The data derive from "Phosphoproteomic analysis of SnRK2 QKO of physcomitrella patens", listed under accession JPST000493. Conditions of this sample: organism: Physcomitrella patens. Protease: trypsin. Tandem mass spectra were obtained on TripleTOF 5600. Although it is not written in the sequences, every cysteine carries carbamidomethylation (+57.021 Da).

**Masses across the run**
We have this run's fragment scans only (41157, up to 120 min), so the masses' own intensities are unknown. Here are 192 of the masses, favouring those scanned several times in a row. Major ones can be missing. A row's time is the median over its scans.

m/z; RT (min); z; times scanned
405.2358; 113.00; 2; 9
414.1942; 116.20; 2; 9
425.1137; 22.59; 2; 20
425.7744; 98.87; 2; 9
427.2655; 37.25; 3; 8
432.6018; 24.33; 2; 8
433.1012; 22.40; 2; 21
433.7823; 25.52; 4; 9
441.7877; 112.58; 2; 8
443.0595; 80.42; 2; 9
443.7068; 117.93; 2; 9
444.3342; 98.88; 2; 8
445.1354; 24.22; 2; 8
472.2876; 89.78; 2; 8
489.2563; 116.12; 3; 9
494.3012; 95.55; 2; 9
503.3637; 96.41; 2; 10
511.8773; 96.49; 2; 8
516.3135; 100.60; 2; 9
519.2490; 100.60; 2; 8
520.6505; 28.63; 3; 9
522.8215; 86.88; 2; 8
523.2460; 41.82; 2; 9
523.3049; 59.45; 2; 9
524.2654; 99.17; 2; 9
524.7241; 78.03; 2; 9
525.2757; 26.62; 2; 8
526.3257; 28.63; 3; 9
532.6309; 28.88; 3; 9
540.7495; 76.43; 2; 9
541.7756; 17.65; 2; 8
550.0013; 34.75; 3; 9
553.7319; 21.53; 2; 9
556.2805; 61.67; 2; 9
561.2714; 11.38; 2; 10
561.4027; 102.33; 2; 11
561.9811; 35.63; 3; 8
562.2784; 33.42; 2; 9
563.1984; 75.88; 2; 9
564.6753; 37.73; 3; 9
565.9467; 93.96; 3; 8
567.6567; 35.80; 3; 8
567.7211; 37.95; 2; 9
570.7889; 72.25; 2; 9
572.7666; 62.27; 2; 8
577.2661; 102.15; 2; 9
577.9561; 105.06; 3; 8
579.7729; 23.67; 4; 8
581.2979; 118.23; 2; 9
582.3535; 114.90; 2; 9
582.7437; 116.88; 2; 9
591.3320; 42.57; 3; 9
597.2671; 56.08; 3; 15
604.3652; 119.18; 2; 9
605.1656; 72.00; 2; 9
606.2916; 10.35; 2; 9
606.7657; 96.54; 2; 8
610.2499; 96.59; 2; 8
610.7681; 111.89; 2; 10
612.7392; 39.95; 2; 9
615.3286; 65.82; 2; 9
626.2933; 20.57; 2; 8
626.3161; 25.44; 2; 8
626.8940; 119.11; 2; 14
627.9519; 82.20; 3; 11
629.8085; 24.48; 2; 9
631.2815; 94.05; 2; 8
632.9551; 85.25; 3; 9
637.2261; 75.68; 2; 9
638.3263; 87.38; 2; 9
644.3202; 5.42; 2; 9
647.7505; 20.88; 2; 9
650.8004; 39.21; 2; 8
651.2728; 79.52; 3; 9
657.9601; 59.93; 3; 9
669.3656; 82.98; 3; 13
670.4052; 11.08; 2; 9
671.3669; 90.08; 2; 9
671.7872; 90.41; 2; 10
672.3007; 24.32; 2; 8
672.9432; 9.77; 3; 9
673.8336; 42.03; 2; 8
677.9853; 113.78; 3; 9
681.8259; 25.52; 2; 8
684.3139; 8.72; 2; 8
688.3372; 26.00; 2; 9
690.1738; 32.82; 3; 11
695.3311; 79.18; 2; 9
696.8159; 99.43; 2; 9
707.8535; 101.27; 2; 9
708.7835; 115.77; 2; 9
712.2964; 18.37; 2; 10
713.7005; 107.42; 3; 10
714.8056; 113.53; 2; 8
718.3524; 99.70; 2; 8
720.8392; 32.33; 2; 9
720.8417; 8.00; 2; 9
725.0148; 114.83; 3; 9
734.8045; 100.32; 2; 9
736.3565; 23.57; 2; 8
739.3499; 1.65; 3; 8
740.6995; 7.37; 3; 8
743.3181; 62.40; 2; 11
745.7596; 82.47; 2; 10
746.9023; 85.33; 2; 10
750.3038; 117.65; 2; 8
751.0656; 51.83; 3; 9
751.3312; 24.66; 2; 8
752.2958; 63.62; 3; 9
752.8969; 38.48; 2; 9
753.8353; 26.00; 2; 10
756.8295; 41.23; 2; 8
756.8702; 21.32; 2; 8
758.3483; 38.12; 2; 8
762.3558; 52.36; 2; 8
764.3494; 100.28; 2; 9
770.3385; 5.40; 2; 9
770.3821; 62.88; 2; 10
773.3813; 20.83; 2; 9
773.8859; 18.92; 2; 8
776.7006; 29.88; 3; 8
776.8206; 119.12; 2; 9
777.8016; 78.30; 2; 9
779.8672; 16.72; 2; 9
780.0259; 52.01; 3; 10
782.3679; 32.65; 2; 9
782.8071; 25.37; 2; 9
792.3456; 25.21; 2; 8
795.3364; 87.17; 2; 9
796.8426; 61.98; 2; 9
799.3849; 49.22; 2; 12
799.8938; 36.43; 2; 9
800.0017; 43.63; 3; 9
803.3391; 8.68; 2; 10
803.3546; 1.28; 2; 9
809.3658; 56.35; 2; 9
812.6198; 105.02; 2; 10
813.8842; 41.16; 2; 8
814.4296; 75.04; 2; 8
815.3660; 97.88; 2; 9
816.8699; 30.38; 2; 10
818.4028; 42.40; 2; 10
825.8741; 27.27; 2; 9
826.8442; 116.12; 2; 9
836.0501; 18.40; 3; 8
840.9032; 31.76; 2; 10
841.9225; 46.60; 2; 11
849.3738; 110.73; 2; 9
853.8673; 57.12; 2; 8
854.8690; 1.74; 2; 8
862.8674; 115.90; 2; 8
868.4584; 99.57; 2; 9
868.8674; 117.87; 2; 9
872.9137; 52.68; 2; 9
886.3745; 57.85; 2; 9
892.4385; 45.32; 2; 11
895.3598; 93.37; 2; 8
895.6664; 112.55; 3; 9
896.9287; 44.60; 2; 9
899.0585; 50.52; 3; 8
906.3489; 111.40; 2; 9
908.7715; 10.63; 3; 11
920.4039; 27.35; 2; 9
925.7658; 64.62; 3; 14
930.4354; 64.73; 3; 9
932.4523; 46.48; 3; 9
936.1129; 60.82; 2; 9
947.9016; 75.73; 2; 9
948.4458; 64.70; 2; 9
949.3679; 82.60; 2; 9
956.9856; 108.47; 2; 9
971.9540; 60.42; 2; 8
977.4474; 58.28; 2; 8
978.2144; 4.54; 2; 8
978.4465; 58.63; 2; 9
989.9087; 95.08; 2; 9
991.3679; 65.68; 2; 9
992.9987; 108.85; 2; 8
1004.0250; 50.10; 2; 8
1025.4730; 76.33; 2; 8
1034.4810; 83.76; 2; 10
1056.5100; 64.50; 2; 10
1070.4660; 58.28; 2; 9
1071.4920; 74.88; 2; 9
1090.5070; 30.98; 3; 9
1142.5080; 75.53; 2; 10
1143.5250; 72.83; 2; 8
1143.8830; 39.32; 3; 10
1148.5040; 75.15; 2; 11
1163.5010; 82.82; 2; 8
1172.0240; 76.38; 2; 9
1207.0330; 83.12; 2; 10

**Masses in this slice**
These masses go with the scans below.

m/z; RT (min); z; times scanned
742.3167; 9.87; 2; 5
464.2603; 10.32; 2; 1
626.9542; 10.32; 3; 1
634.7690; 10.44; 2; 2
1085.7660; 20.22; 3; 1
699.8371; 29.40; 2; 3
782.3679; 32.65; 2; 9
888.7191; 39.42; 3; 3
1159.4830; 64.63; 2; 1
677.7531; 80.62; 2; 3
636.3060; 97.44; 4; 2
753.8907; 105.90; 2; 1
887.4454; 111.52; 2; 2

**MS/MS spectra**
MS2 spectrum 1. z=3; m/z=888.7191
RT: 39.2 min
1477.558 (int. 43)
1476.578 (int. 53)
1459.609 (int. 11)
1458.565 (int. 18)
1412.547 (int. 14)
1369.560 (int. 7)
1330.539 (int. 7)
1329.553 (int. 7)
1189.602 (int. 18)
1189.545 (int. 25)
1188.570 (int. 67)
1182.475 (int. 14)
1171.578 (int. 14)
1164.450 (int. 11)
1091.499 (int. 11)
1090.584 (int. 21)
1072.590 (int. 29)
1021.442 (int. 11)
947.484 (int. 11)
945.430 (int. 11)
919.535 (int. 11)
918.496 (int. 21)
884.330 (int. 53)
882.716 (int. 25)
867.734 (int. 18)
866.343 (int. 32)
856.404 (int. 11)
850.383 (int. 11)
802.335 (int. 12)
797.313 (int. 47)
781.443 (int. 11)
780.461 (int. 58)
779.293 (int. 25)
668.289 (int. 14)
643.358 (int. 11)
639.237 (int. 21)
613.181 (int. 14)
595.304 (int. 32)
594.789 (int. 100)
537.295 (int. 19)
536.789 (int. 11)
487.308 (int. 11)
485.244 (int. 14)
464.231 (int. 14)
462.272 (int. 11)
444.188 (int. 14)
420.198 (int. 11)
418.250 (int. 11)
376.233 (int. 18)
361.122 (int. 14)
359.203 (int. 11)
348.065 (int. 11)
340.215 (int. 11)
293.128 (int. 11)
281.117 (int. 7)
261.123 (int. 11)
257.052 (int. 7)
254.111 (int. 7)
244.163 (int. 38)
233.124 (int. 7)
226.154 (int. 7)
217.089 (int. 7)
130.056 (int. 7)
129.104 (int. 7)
Fragment matches: y2 = 244.163; y8 = 780.461; y11 = 1091.499; y12 = 1188.570; y12 2+ = 594.789; b6 = 639.237; b8 = 797.313; b9 = 884.330; b13 = 1182.475; b14 = 1329.553; b15 = 1476.578; y2-H2O = 226.154; y12-H3PO4 = 1090.584; b4-H2O = 361.122; b8-H2O = 779.293; b9-H2O = 866.343; b13-H2O = 1164.450; b15-H2O = 1458.565; precursor-H2O 3+ = 882.716; internal-PY = 261.123
Best hit: M(+15.99)GSSPYGTSPGGSFM(+15.99)PGSS(+79.97)PPVGSVPK
How sure: 0.75
Other contenders: M(+15.99)GSSPYGTSPGGSFM(+15.99)PGS(+79.97)SPPVGSVPK [0.15]

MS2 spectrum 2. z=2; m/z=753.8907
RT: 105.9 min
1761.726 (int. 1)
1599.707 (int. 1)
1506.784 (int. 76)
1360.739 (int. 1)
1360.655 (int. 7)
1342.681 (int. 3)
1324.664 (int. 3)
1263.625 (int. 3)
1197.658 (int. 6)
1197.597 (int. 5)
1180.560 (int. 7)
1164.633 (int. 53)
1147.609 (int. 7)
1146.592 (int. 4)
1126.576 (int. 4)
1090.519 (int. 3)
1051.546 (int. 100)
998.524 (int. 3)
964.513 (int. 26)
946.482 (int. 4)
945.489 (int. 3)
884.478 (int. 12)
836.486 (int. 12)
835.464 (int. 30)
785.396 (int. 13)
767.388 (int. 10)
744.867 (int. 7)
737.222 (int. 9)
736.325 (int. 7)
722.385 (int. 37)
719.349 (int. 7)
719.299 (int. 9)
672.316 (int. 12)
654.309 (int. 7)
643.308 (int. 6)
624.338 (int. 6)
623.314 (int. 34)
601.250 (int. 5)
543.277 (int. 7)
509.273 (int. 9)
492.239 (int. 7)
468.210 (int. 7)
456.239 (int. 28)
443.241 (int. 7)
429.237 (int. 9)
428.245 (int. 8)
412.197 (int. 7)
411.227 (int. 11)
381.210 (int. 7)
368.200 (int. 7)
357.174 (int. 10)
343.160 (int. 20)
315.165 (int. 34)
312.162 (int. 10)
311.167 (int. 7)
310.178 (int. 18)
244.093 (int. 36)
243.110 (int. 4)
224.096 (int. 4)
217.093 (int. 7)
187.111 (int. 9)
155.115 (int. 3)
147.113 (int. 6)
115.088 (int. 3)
Fragment matches: y1 = 147.113; y2 = 310.178; y3 = 381.210; y4 = 509.273; y5 = 623.314; y6 = 722.385; y7 = 835.464; y8 = 964.513; y9 = 1051.546; y10 = 1164.633; b3 = 244.093; b4 = 343.160; b5 = 456.239; b6 = 543.277; b7 = 672.316; b8 = 785.396; b9 = 884.478; b10 = 998.524; b11 = 1126.576; b12 = 1197.597; b13 = 1360.655; y4-NH3 = 492.239; y8-H2O = 946.482; y10-NH3 = 1147.609; b7-H2O = 654.309; b8-H2O = 767.388; b13-H2O = 1342.681; a4 = 315.165; precursor = 1506.784; internal-NQ = 243.110; internal-VLSE = 429.237
Best hit: GADVLSELVNQAYK
How sure: 0.99

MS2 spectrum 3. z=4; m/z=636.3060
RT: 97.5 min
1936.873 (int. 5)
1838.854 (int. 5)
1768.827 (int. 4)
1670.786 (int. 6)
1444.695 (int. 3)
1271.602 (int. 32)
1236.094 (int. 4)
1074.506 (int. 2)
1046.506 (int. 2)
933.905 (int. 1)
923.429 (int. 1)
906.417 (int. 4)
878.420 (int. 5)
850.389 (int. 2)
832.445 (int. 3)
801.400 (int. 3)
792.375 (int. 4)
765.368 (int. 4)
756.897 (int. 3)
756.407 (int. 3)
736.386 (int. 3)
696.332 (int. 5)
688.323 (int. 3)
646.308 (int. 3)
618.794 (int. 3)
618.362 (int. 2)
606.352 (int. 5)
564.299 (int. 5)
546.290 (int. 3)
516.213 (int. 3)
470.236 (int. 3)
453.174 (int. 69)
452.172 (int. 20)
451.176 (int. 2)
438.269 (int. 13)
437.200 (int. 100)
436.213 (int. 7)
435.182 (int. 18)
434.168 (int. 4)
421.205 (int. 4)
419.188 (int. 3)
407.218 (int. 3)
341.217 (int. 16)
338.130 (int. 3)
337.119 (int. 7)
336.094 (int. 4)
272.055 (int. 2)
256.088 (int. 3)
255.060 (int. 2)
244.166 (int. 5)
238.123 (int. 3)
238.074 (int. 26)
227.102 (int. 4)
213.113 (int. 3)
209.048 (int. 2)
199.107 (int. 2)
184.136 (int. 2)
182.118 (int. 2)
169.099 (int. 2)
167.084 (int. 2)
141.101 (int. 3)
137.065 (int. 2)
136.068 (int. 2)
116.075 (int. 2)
Fragment matches: y2 = 244.166; y3 = 341.217; y4 = 438.269; y6 = 606.352; y8 = 832.445; y14 2+ = 756.407; y20 3+ = 736.386; y22 2+ = 1236.094; b2 = 169.099; b3 = 336.094; b9 2+ = 516.213; b17 = 1936.873; y19-H2O 2+ = 1046.506; b3-H3PO4 = 238.123; b17-H3PO4 = 1838.854; a2 = 141.101; precursor 2+ = 1271.602
Best hit: APS(+79.97)PERSPEPERAPEPEPAPPPK
How sure: 0.80
Other contenders: APSPERS(+79.97)PEPERAPEPEPAPPPK [0.10]

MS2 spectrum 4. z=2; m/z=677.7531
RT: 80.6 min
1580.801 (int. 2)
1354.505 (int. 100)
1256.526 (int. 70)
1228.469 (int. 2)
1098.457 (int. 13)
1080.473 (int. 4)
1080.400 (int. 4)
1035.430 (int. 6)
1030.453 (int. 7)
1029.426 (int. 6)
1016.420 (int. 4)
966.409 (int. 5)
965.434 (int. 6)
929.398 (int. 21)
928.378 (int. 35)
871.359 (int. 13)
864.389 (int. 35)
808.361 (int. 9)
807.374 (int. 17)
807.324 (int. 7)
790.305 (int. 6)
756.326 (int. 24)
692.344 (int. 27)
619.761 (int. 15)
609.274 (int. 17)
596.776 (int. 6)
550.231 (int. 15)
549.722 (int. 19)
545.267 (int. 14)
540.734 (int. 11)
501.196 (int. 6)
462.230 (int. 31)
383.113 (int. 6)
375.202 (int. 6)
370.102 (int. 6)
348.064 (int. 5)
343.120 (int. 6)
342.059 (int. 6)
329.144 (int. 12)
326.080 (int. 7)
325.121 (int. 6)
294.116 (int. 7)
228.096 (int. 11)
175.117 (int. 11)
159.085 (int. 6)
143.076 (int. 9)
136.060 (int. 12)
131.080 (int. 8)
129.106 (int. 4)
Fragment matches: y1 = 175.117; y3 = 375.202; y4 = 462.230; y5 = 609.274; y6 = 756.326; y7 = 871.359; y8 = 928.378; y9 = 1029.426; b3 = 326.080; y5-CH4SO = 545.267; y9-CH4SO = 965.434; y10-H3PO4 = 1098.457; y10-H3PO4 2+ = 549.722; b3-H3PO4 = 228.096; b4-H3PO4 = 329.144; b6-H3PO4 = 501.196; a2 = 131.080
Best hit: SAS(+79.97)TGDFM(+15.99)SAER
How sure: 0.90
Other contenders: S(+79.97)ASTGDFM(+15.99)SAER [0.05]

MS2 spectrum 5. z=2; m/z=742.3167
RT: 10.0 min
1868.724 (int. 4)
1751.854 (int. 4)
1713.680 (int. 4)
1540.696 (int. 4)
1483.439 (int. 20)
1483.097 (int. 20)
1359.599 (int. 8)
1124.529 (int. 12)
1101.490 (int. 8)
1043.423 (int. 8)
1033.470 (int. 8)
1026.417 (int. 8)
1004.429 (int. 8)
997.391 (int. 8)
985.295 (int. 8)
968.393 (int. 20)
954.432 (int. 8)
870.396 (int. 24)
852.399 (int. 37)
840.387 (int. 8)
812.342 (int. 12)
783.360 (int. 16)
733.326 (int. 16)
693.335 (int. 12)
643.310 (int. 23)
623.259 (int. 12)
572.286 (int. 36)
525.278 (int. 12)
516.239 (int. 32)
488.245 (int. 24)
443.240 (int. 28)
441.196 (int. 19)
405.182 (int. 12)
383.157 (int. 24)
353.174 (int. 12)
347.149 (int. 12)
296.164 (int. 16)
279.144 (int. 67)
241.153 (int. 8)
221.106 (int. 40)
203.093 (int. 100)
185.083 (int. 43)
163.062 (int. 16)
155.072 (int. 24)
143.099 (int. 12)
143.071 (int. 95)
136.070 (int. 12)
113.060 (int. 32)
Fragment matches: y4 = 443.240; y5 = 572.286; y9 = 968.393; b3 = 296.164; y10-H3PO4 = 1033.470; precursor-H3PO4 2+ = 693.335; precursor-H2O 2+ = 733.326
Best hit: (-17.03)-QALGYS(+79.97)SAAENGPR
How sure: 0.45
Other contenders: (-17.03)-QALGYSS(+79.97)AAENGPR [0.40]

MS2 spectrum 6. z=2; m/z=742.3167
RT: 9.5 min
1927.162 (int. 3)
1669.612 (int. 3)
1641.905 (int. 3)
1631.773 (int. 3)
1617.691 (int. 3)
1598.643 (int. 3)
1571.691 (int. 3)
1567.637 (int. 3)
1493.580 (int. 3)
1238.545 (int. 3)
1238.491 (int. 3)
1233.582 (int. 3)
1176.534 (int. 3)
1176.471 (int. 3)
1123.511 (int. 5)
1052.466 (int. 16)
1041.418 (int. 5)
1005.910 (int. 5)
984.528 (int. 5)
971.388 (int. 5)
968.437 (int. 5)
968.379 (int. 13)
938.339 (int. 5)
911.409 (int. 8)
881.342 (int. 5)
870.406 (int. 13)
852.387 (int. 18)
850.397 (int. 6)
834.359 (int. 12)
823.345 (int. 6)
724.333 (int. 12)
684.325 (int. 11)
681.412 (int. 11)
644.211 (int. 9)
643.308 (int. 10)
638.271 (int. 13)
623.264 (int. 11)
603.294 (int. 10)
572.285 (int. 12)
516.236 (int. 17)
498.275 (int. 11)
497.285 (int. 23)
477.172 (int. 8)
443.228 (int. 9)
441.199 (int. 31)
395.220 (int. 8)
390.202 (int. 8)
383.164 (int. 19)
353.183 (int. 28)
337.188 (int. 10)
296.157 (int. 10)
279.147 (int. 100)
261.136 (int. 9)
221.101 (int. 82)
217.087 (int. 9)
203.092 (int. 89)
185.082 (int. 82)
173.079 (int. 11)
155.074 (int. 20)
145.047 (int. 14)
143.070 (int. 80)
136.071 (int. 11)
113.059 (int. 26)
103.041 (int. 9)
Fragment matches: y4 = 443.228; y5 = 572.285; y6 = 643.308; y8 = 881.342; y9 = 968.379; b3 = 296.157; b4 = 353.183; b5 = 516.236; y9-H3PO4 = 870.406; Y immonium = 136.071
Best hit: (-17.03)-QALGYSS(+79.97)AAENGPR
How sure: 0.85
Other contenders: something unlisted [0.15]

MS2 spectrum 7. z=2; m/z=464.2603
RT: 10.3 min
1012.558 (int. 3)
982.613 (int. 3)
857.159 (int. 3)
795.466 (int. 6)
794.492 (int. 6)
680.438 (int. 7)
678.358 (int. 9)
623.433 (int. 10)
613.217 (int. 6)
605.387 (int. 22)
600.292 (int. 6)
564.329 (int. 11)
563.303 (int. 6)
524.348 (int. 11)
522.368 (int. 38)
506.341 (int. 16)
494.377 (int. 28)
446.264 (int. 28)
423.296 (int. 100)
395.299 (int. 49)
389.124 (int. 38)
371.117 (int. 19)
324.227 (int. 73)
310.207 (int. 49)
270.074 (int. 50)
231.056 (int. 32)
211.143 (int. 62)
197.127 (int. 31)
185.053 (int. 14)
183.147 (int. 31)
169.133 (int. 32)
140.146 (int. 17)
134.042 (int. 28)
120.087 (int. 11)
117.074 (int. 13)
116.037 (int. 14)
Fragment matches: y1 = 134.042; b2 = 197.127; b3 = 310.207; b4 = 423.296; b5 = 522.368; b7 = 680.438; b8 = 794.492; y4-NH3 = 389.124; y6-H2O = 600.292; a2 = 169.133; a4 = 395.299; internal-PII = 324.227; internal-PIIVT = 524.348
Best hit: VPIIVTGND
How sure: 0.90
Other contenders: VPLIVTGND [0.05]

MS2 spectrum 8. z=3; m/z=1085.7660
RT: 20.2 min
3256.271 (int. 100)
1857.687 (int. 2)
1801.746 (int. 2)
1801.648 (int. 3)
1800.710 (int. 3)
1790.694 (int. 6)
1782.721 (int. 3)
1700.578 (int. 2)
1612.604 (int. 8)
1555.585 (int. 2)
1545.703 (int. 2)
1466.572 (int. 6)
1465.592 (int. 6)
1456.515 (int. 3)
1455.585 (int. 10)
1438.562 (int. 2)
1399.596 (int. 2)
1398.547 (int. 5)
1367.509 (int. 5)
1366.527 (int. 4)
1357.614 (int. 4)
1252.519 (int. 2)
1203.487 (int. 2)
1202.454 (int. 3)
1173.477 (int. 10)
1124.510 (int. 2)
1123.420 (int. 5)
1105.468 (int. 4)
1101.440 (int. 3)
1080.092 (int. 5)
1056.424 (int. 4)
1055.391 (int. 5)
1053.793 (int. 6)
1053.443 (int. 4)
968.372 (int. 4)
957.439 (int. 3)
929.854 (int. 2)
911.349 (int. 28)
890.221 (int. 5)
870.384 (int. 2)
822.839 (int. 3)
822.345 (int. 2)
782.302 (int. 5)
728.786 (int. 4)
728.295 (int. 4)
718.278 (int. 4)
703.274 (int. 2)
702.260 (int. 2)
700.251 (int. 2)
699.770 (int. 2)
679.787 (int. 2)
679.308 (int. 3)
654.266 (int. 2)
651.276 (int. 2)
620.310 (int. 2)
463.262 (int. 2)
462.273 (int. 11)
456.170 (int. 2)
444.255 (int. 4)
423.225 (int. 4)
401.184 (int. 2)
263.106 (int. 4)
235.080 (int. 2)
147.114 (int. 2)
Fragment matches: y1 = 147.114; y3 = 423.225; y5 = 718.278; y7 = 968.372; y8 = 1055.391; y9 = 1202.454; y11 = 1398.547; y12 = 1455.585; y12 2+ = 728.295; y14 2+ = 822.345; y15 = 1790.694; b7 = 782.302; b8 = 911.349; b8 2+ = 456.170; b10 = 1123.420; b12 = 1366.527; b13 = 1465.592; b14 = 1612.604; b16 = 1800.710; b17 = 1857.687; y5-H3PO4 = 620.310; y7-H3PO4 = 870.384; y8-H3PO4 = 957.439; y12-H3PO4 = 1357.614; y12-NH3 = 1438.562; y12-H3PO4 2+ = 679.308; y14-H3PO4 = 1545.703; y22-H3PO4 2+ = 1252.519; b16-H2O = 1782.721; precursor-NH3 3+ = 1080.092; internal-GPVM(+15.99) = 401.184; y14 2+ iso1 = 822.839
Best hit: HASENDQEPDQDVM(+15.99)STGPVM(+15.99)SSYS(+79.97)QEFK
How sure: 0.98

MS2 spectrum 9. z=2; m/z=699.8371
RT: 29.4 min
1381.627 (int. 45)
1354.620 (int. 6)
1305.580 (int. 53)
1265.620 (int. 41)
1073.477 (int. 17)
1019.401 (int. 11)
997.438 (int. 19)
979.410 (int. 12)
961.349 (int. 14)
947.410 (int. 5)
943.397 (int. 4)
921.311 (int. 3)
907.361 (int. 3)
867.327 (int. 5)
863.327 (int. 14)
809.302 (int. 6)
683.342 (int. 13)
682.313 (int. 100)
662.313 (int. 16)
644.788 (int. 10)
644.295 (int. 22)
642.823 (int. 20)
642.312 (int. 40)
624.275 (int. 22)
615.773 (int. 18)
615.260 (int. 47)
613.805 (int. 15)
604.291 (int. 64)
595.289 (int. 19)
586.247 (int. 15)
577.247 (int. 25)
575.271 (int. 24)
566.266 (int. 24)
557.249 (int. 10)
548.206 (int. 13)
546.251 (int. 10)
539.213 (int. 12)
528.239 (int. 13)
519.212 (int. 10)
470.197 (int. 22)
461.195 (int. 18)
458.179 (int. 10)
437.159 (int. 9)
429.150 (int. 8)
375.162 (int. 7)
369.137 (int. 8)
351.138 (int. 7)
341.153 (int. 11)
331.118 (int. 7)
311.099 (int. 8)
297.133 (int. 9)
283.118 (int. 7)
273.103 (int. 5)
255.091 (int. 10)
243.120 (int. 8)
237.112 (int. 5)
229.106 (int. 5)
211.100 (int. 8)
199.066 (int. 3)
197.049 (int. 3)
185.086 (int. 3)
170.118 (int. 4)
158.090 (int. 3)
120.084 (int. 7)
Fragment matches: no assignments
Best hit: no reliable match

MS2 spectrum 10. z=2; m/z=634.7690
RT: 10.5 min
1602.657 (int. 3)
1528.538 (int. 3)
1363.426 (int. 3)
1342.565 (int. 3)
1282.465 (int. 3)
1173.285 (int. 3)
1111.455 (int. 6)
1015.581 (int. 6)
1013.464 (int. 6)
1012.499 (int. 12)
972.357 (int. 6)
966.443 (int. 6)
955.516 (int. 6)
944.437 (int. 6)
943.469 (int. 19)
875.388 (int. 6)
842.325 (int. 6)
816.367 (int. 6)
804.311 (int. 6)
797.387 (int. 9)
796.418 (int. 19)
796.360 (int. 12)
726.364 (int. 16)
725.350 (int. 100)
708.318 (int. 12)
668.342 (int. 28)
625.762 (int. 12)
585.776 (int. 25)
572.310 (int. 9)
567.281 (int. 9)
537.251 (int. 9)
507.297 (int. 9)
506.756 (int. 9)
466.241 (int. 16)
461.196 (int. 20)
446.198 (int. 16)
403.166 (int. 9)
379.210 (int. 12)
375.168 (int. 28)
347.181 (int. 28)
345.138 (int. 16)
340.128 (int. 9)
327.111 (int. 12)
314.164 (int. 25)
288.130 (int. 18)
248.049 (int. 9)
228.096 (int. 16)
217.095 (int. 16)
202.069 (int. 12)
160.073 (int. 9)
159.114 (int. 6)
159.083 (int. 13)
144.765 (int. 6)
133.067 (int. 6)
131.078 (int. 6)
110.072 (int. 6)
Fragment matches: y3 = 379.210; y4 = 466.241; y5 = 567.281; y6 = 668.342; y7 = 725.350; y9 = 943.469; y7-NH3 = 708.318; y10-H3PO4 = 1012.499; y10-H3PO4 2+ = 506.756; b3-H3PO4 = 228.096; b4-H3PO4 = 375.168; b5-H3PO4 = 446.198; precursor-H3PO4 2+ = 585.776; precursor-H2O 2+ = 625.762
Best hit: SAS(+79.97)FAGTTSFGR
How sure: 0.90
Other contenders: S(+79.97)ASFAGTTSFGR [0.05]

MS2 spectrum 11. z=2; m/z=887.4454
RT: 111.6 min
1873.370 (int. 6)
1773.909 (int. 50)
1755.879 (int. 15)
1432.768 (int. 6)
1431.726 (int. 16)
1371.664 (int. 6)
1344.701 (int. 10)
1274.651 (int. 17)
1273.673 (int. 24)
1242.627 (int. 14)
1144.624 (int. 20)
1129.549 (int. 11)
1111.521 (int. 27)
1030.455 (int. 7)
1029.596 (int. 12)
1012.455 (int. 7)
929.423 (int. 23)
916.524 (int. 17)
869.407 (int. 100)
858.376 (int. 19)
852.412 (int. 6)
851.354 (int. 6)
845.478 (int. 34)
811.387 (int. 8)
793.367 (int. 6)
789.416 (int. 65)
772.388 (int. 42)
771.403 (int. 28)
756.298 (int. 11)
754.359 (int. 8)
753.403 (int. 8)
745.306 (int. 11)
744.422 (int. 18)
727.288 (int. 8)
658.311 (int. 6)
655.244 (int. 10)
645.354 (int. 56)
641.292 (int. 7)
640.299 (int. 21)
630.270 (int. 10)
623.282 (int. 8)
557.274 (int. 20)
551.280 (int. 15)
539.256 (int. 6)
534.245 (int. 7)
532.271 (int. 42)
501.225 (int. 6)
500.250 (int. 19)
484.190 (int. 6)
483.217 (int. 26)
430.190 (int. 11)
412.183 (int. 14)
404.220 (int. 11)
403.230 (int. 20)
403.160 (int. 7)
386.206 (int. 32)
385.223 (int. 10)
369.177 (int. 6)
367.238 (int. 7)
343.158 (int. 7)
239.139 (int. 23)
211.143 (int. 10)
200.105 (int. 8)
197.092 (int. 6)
Fragment matches: y3 = 403.230; y4 = 532.271; y5 = 645.354; y6 = 744.422; y7 = 845.478; y8 = 916.524; y9 = 1029.596; y10 = 1144.624; y11 = 1273.673; y12 = 1344.701; y13 = 1431.726; b3 = 343.158; b4 = 430.190; b5 = 501.225; b6 = 630.270; b7 = 745.306; b8 = 858.376; b9 = 929.423; b10 = 1030.455; b11 = 1129.549; b12 = 1242.627; b13 = 1371.664; y3-NH3 = 386.206; y14-H2O 2+ = 771.403; b2-H2O = 197.092; b4-H2O = 412.183; b5-H2O = 483.217; b7-H2O = 727.288; b10-H2O = 1012.455; b11-H2O = 1111.521; internal-AQ = 200.105
Best hit: (+42.01)-TAQSAEDLATVLEQQK
How sure: 0.99

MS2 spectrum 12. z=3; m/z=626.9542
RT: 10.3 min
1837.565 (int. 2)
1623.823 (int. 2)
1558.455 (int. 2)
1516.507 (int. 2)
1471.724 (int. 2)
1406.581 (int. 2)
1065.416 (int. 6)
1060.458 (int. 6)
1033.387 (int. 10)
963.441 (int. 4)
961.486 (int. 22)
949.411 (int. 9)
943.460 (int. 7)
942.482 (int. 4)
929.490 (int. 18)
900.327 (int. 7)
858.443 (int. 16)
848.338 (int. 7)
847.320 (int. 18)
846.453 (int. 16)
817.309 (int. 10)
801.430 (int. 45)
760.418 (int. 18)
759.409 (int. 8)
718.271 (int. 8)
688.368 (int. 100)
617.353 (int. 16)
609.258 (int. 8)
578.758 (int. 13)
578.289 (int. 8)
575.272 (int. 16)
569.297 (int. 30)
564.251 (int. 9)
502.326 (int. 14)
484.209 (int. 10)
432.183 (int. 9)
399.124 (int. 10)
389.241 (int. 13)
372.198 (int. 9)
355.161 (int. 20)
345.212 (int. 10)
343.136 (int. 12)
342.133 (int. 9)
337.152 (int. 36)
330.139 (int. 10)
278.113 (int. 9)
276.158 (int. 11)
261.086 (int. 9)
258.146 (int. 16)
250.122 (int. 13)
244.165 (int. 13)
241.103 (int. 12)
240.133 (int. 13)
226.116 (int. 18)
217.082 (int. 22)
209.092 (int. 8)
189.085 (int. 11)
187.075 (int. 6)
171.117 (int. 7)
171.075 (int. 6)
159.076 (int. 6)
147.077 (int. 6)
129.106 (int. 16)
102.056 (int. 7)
Fragment matches: y2 = 276.158; y3 = 389.241; y4 = 502.326; y5 = 617.353; y8 = 846.453; y9 = 961.486; b2 = 217.082; b7 = 847.320; b9 = 1033.387; y2-H2O = 258.146; y9-H2O = 943.460; a2 = 189.085; E immonium = 102.056
Best hit: SEEKDEEADSAADLLEK
How sure: 0.99

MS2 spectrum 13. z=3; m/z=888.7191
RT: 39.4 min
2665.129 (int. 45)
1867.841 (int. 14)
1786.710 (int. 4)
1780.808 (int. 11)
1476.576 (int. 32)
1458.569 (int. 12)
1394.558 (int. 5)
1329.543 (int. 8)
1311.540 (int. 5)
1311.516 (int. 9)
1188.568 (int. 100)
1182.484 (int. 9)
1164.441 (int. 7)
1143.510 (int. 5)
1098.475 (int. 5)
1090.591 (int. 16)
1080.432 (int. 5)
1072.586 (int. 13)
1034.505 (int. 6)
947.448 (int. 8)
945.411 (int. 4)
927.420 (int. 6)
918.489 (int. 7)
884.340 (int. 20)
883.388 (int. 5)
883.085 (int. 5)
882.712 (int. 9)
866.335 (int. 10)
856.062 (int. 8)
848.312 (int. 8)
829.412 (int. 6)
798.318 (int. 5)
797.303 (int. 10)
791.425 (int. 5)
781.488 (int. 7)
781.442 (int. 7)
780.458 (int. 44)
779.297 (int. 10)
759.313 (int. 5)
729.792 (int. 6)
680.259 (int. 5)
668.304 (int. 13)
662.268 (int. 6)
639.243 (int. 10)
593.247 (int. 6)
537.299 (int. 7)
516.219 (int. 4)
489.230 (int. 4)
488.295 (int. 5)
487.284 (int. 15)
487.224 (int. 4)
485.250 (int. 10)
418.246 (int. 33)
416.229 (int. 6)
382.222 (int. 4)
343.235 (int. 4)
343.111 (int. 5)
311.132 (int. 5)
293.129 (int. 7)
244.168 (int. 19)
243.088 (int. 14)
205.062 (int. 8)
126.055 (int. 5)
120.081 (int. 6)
Fragment matches: y2 = 244.168; y3 = 343.235; y5 = 487.284; y8 = 780.458; y9 = 947.448; y10 = 1034.505; y12 = 1188.568; y13 2+ = 668.304; y18 = 1780.808; y19 = 1867.841; y23 2+ = 1143.510; b2 = 205.062; b6 = 639.243; b8 = 797.303; b9 = 884.340; b13 = 1182.484; b14 = 1329.543; b15 = 1476.576; y8-NH3 2+ = 382.222; y12-H3PO4 = 1090.591; b8-H2O = 779.297; b9-H2O = 866.335; b13-H2O = 1164.441; b14-H2O = 1311.540; b15-H2O = 1458.569; b19-H3PO4 = 1786.710; precursor-H3PO4 3+ = 856.062; precursor-H2O 3+ = 882.712; internal-PPVGSV = 537.299; F immonium = 120.081
Best hit: M(+15.99)GSSPYGTSPGGSFM(+15.99)PGSS(+79.97)PPVGSVPK
How sure: 0.90
Other contenders: M(+15.99)GSSPYGTSPGGSFM(+15.99)PGS(+79.97)SPPVGSVPK [0.05]

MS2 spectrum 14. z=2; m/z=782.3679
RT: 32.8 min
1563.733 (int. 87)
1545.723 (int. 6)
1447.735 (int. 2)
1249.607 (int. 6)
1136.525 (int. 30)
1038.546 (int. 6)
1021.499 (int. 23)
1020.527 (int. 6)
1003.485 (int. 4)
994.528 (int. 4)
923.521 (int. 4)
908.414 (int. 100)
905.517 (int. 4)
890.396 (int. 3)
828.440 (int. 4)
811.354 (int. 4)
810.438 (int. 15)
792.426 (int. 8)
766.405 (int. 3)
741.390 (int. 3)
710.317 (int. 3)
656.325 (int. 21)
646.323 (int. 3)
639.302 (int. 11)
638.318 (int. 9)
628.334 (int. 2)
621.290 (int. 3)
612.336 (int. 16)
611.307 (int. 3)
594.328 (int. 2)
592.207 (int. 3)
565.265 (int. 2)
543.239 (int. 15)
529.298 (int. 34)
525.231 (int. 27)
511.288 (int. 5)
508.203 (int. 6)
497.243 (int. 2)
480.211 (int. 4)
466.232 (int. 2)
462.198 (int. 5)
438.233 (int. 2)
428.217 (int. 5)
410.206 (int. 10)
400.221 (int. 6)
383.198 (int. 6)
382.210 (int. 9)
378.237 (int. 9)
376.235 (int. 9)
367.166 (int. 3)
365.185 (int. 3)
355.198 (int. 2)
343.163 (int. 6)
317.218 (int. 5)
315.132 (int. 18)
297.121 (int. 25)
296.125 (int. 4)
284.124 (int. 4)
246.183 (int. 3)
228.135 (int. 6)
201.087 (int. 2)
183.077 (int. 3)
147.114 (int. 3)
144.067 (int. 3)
Fragment matches: y1 = 147.114; y2 = 246.183; y3 = 317.218; y5 = 529.298; y6 = 710.317; y7 = 811.354; y8 = 908.414; y9 = 1021.499; y10 = 1136.525; y11 = 1249.607; b2 = 201.087; b3 = 315.132; b4 = 428.217; b5 = 543.239; b6 = 656.325; y5-H2O = 511.288; y6-H3PO4 = 612.336; y8-H3PO4 = 810.438; y8-H2O = 890.396; y9-H3PO4 = 923.521; y9-H2O = 1003.485; y10-H3PO4 = 1038.546; b2-H2O = 183.077; b3-H2O = 297.121; b4-H2O = 410.206; b5-H2O = 525.231; b6-H2O = 638.318; b6-NH3 = 639.302; a4 = 400.221; a6 = 628.334; precursor = 1563.733; internal-NL = 228.135; internal-PDA = 284.124; internal-NLD = 343.163
Best hit: EANLDLPTT(+79.97)PDAVK
How sure: 0.99

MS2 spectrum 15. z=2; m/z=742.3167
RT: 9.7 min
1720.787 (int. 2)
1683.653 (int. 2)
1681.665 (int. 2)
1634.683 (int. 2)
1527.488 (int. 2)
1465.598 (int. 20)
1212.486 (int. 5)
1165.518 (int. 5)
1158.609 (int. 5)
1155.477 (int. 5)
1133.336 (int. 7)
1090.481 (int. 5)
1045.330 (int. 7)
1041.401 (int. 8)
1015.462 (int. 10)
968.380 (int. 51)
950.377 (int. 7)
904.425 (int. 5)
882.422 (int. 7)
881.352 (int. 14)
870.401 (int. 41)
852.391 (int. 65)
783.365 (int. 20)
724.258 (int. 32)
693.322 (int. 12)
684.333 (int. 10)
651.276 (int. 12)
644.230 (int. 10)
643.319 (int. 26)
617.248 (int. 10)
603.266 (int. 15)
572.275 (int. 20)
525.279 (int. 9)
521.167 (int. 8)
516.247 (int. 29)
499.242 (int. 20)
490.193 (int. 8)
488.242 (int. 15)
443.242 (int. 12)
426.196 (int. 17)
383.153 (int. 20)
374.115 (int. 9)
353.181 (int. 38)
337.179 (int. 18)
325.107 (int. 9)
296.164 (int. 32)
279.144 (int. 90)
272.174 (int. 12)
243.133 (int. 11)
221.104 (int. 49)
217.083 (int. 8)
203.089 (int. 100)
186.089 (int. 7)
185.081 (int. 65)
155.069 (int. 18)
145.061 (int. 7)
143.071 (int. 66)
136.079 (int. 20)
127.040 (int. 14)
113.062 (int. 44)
The same precursor as scan 6 and at about the same time. Shared peaks include that scan's b3, b4, b5, y5, y6, y8 and y9.
Fragment matches: y2 = 272.174; y4 = 443.242; y5 = 572.275; y6 = 643.319; y8 = 881.352; y9 = 968.380; y12 2+ = 651.276; b3 = 296.164; b4 = 353.181; b5 = 516.247; b6 = 603.266; b10 = 1041.401; y8-H3PO4 = 783.365; y9-H3PO4 = 870.401; y9-H2O = 950.377; y11-H3PO4 = 1090.481; precursor-H3PO4 2+ = 693.322
Best hit: (-17.03)-QALGYSS(+79.97)AAENGPR
How sure: 0.99

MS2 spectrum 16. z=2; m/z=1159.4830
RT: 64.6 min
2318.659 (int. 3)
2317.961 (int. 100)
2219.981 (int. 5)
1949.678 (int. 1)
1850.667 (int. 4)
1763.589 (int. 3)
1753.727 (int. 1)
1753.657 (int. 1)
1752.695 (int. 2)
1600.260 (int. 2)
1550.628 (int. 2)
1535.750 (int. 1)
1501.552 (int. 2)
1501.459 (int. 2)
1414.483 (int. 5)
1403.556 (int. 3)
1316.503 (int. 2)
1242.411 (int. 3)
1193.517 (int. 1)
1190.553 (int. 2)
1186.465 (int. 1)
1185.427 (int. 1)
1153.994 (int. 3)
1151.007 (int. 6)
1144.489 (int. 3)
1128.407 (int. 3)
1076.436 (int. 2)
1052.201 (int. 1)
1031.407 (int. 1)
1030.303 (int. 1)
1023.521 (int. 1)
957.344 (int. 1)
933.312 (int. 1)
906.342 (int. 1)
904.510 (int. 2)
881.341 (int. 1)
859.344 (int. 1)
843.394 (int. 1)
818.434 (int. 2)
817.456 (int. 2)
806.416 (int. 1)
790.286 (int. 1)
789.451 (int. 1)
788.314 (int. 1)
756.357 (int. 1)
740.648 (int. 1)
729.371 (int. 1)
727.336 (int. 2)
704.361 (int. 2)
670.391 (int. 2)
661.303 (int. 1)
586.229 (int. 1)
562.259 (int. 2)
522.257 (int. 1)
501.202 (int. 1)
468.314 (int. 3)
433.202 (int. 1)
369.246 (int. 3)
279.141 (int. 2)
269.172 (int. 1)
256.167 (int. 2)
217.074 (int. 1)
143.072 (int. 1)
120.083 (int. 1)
Fragment matches: y3 = 433.202; y9 = 957.344; y12 = 1128.407; y13 = 1185.427; y16 = 1414.483; y19 = 1763.589; y20 = 1850.667; y21 = 1949.678; b3 = 256.167; b4 = 369.246; b5 = 468.314; b8 = 817.456; b13 = 1190.553; y9-H3PO4 = 859.344; y16-H3PO4 = 1316.503; y17-H3PO4 = 1403.556; y18-H3PO4 = 1550.628; y20-H3PO4 = 1752.695; a8 = 789.451; precursor = 2317.961; F immonium = 120.083
Best hit: ALAIVSDFSGDGGGGGGGGGS(+79.97)EEER
How sure: 0.90

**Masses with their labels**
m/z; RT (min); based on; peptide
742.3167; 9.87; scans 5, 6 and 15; (-17.03)-QALGYSS(+79.97)AAENGPR
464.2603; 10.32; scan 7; VPIIVTGND
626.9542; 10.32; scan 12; SEEKDEEADSAADLLEK
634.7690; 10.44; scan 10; SAS(+79.97)FAGTTSFGR (site uncertain)
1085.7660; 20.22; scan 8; HASENDQEPDQDVM(+15.99)STGPVM(+15.99)SSYS(+79.97)QEFK
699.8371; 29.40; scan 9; unassigned
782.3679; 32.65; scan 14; EANLDLPTT(+79.97)PDAVK
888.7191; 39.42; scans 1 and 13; M(+15.99)GSSPYGTSPGGSFM(+15.99)PGSS(+79.97)PPVGSVPK (site uncertain)
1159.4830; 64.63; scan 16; ALAIVSDFSGDGGGGGGGGGS(+79.97)EEER
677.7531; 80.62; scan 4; SAS(+79.97)TGDFM(+15.99)SAER (site uncertain)
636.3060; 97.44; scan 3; APS(+79.97)PERSPEPERAPEPEPAPPPK (site uncertain)
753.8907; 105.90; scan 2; GADVLSELVNQAYK
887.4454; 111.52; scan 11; (+42.01)-TAQSAEDLATVLEQQK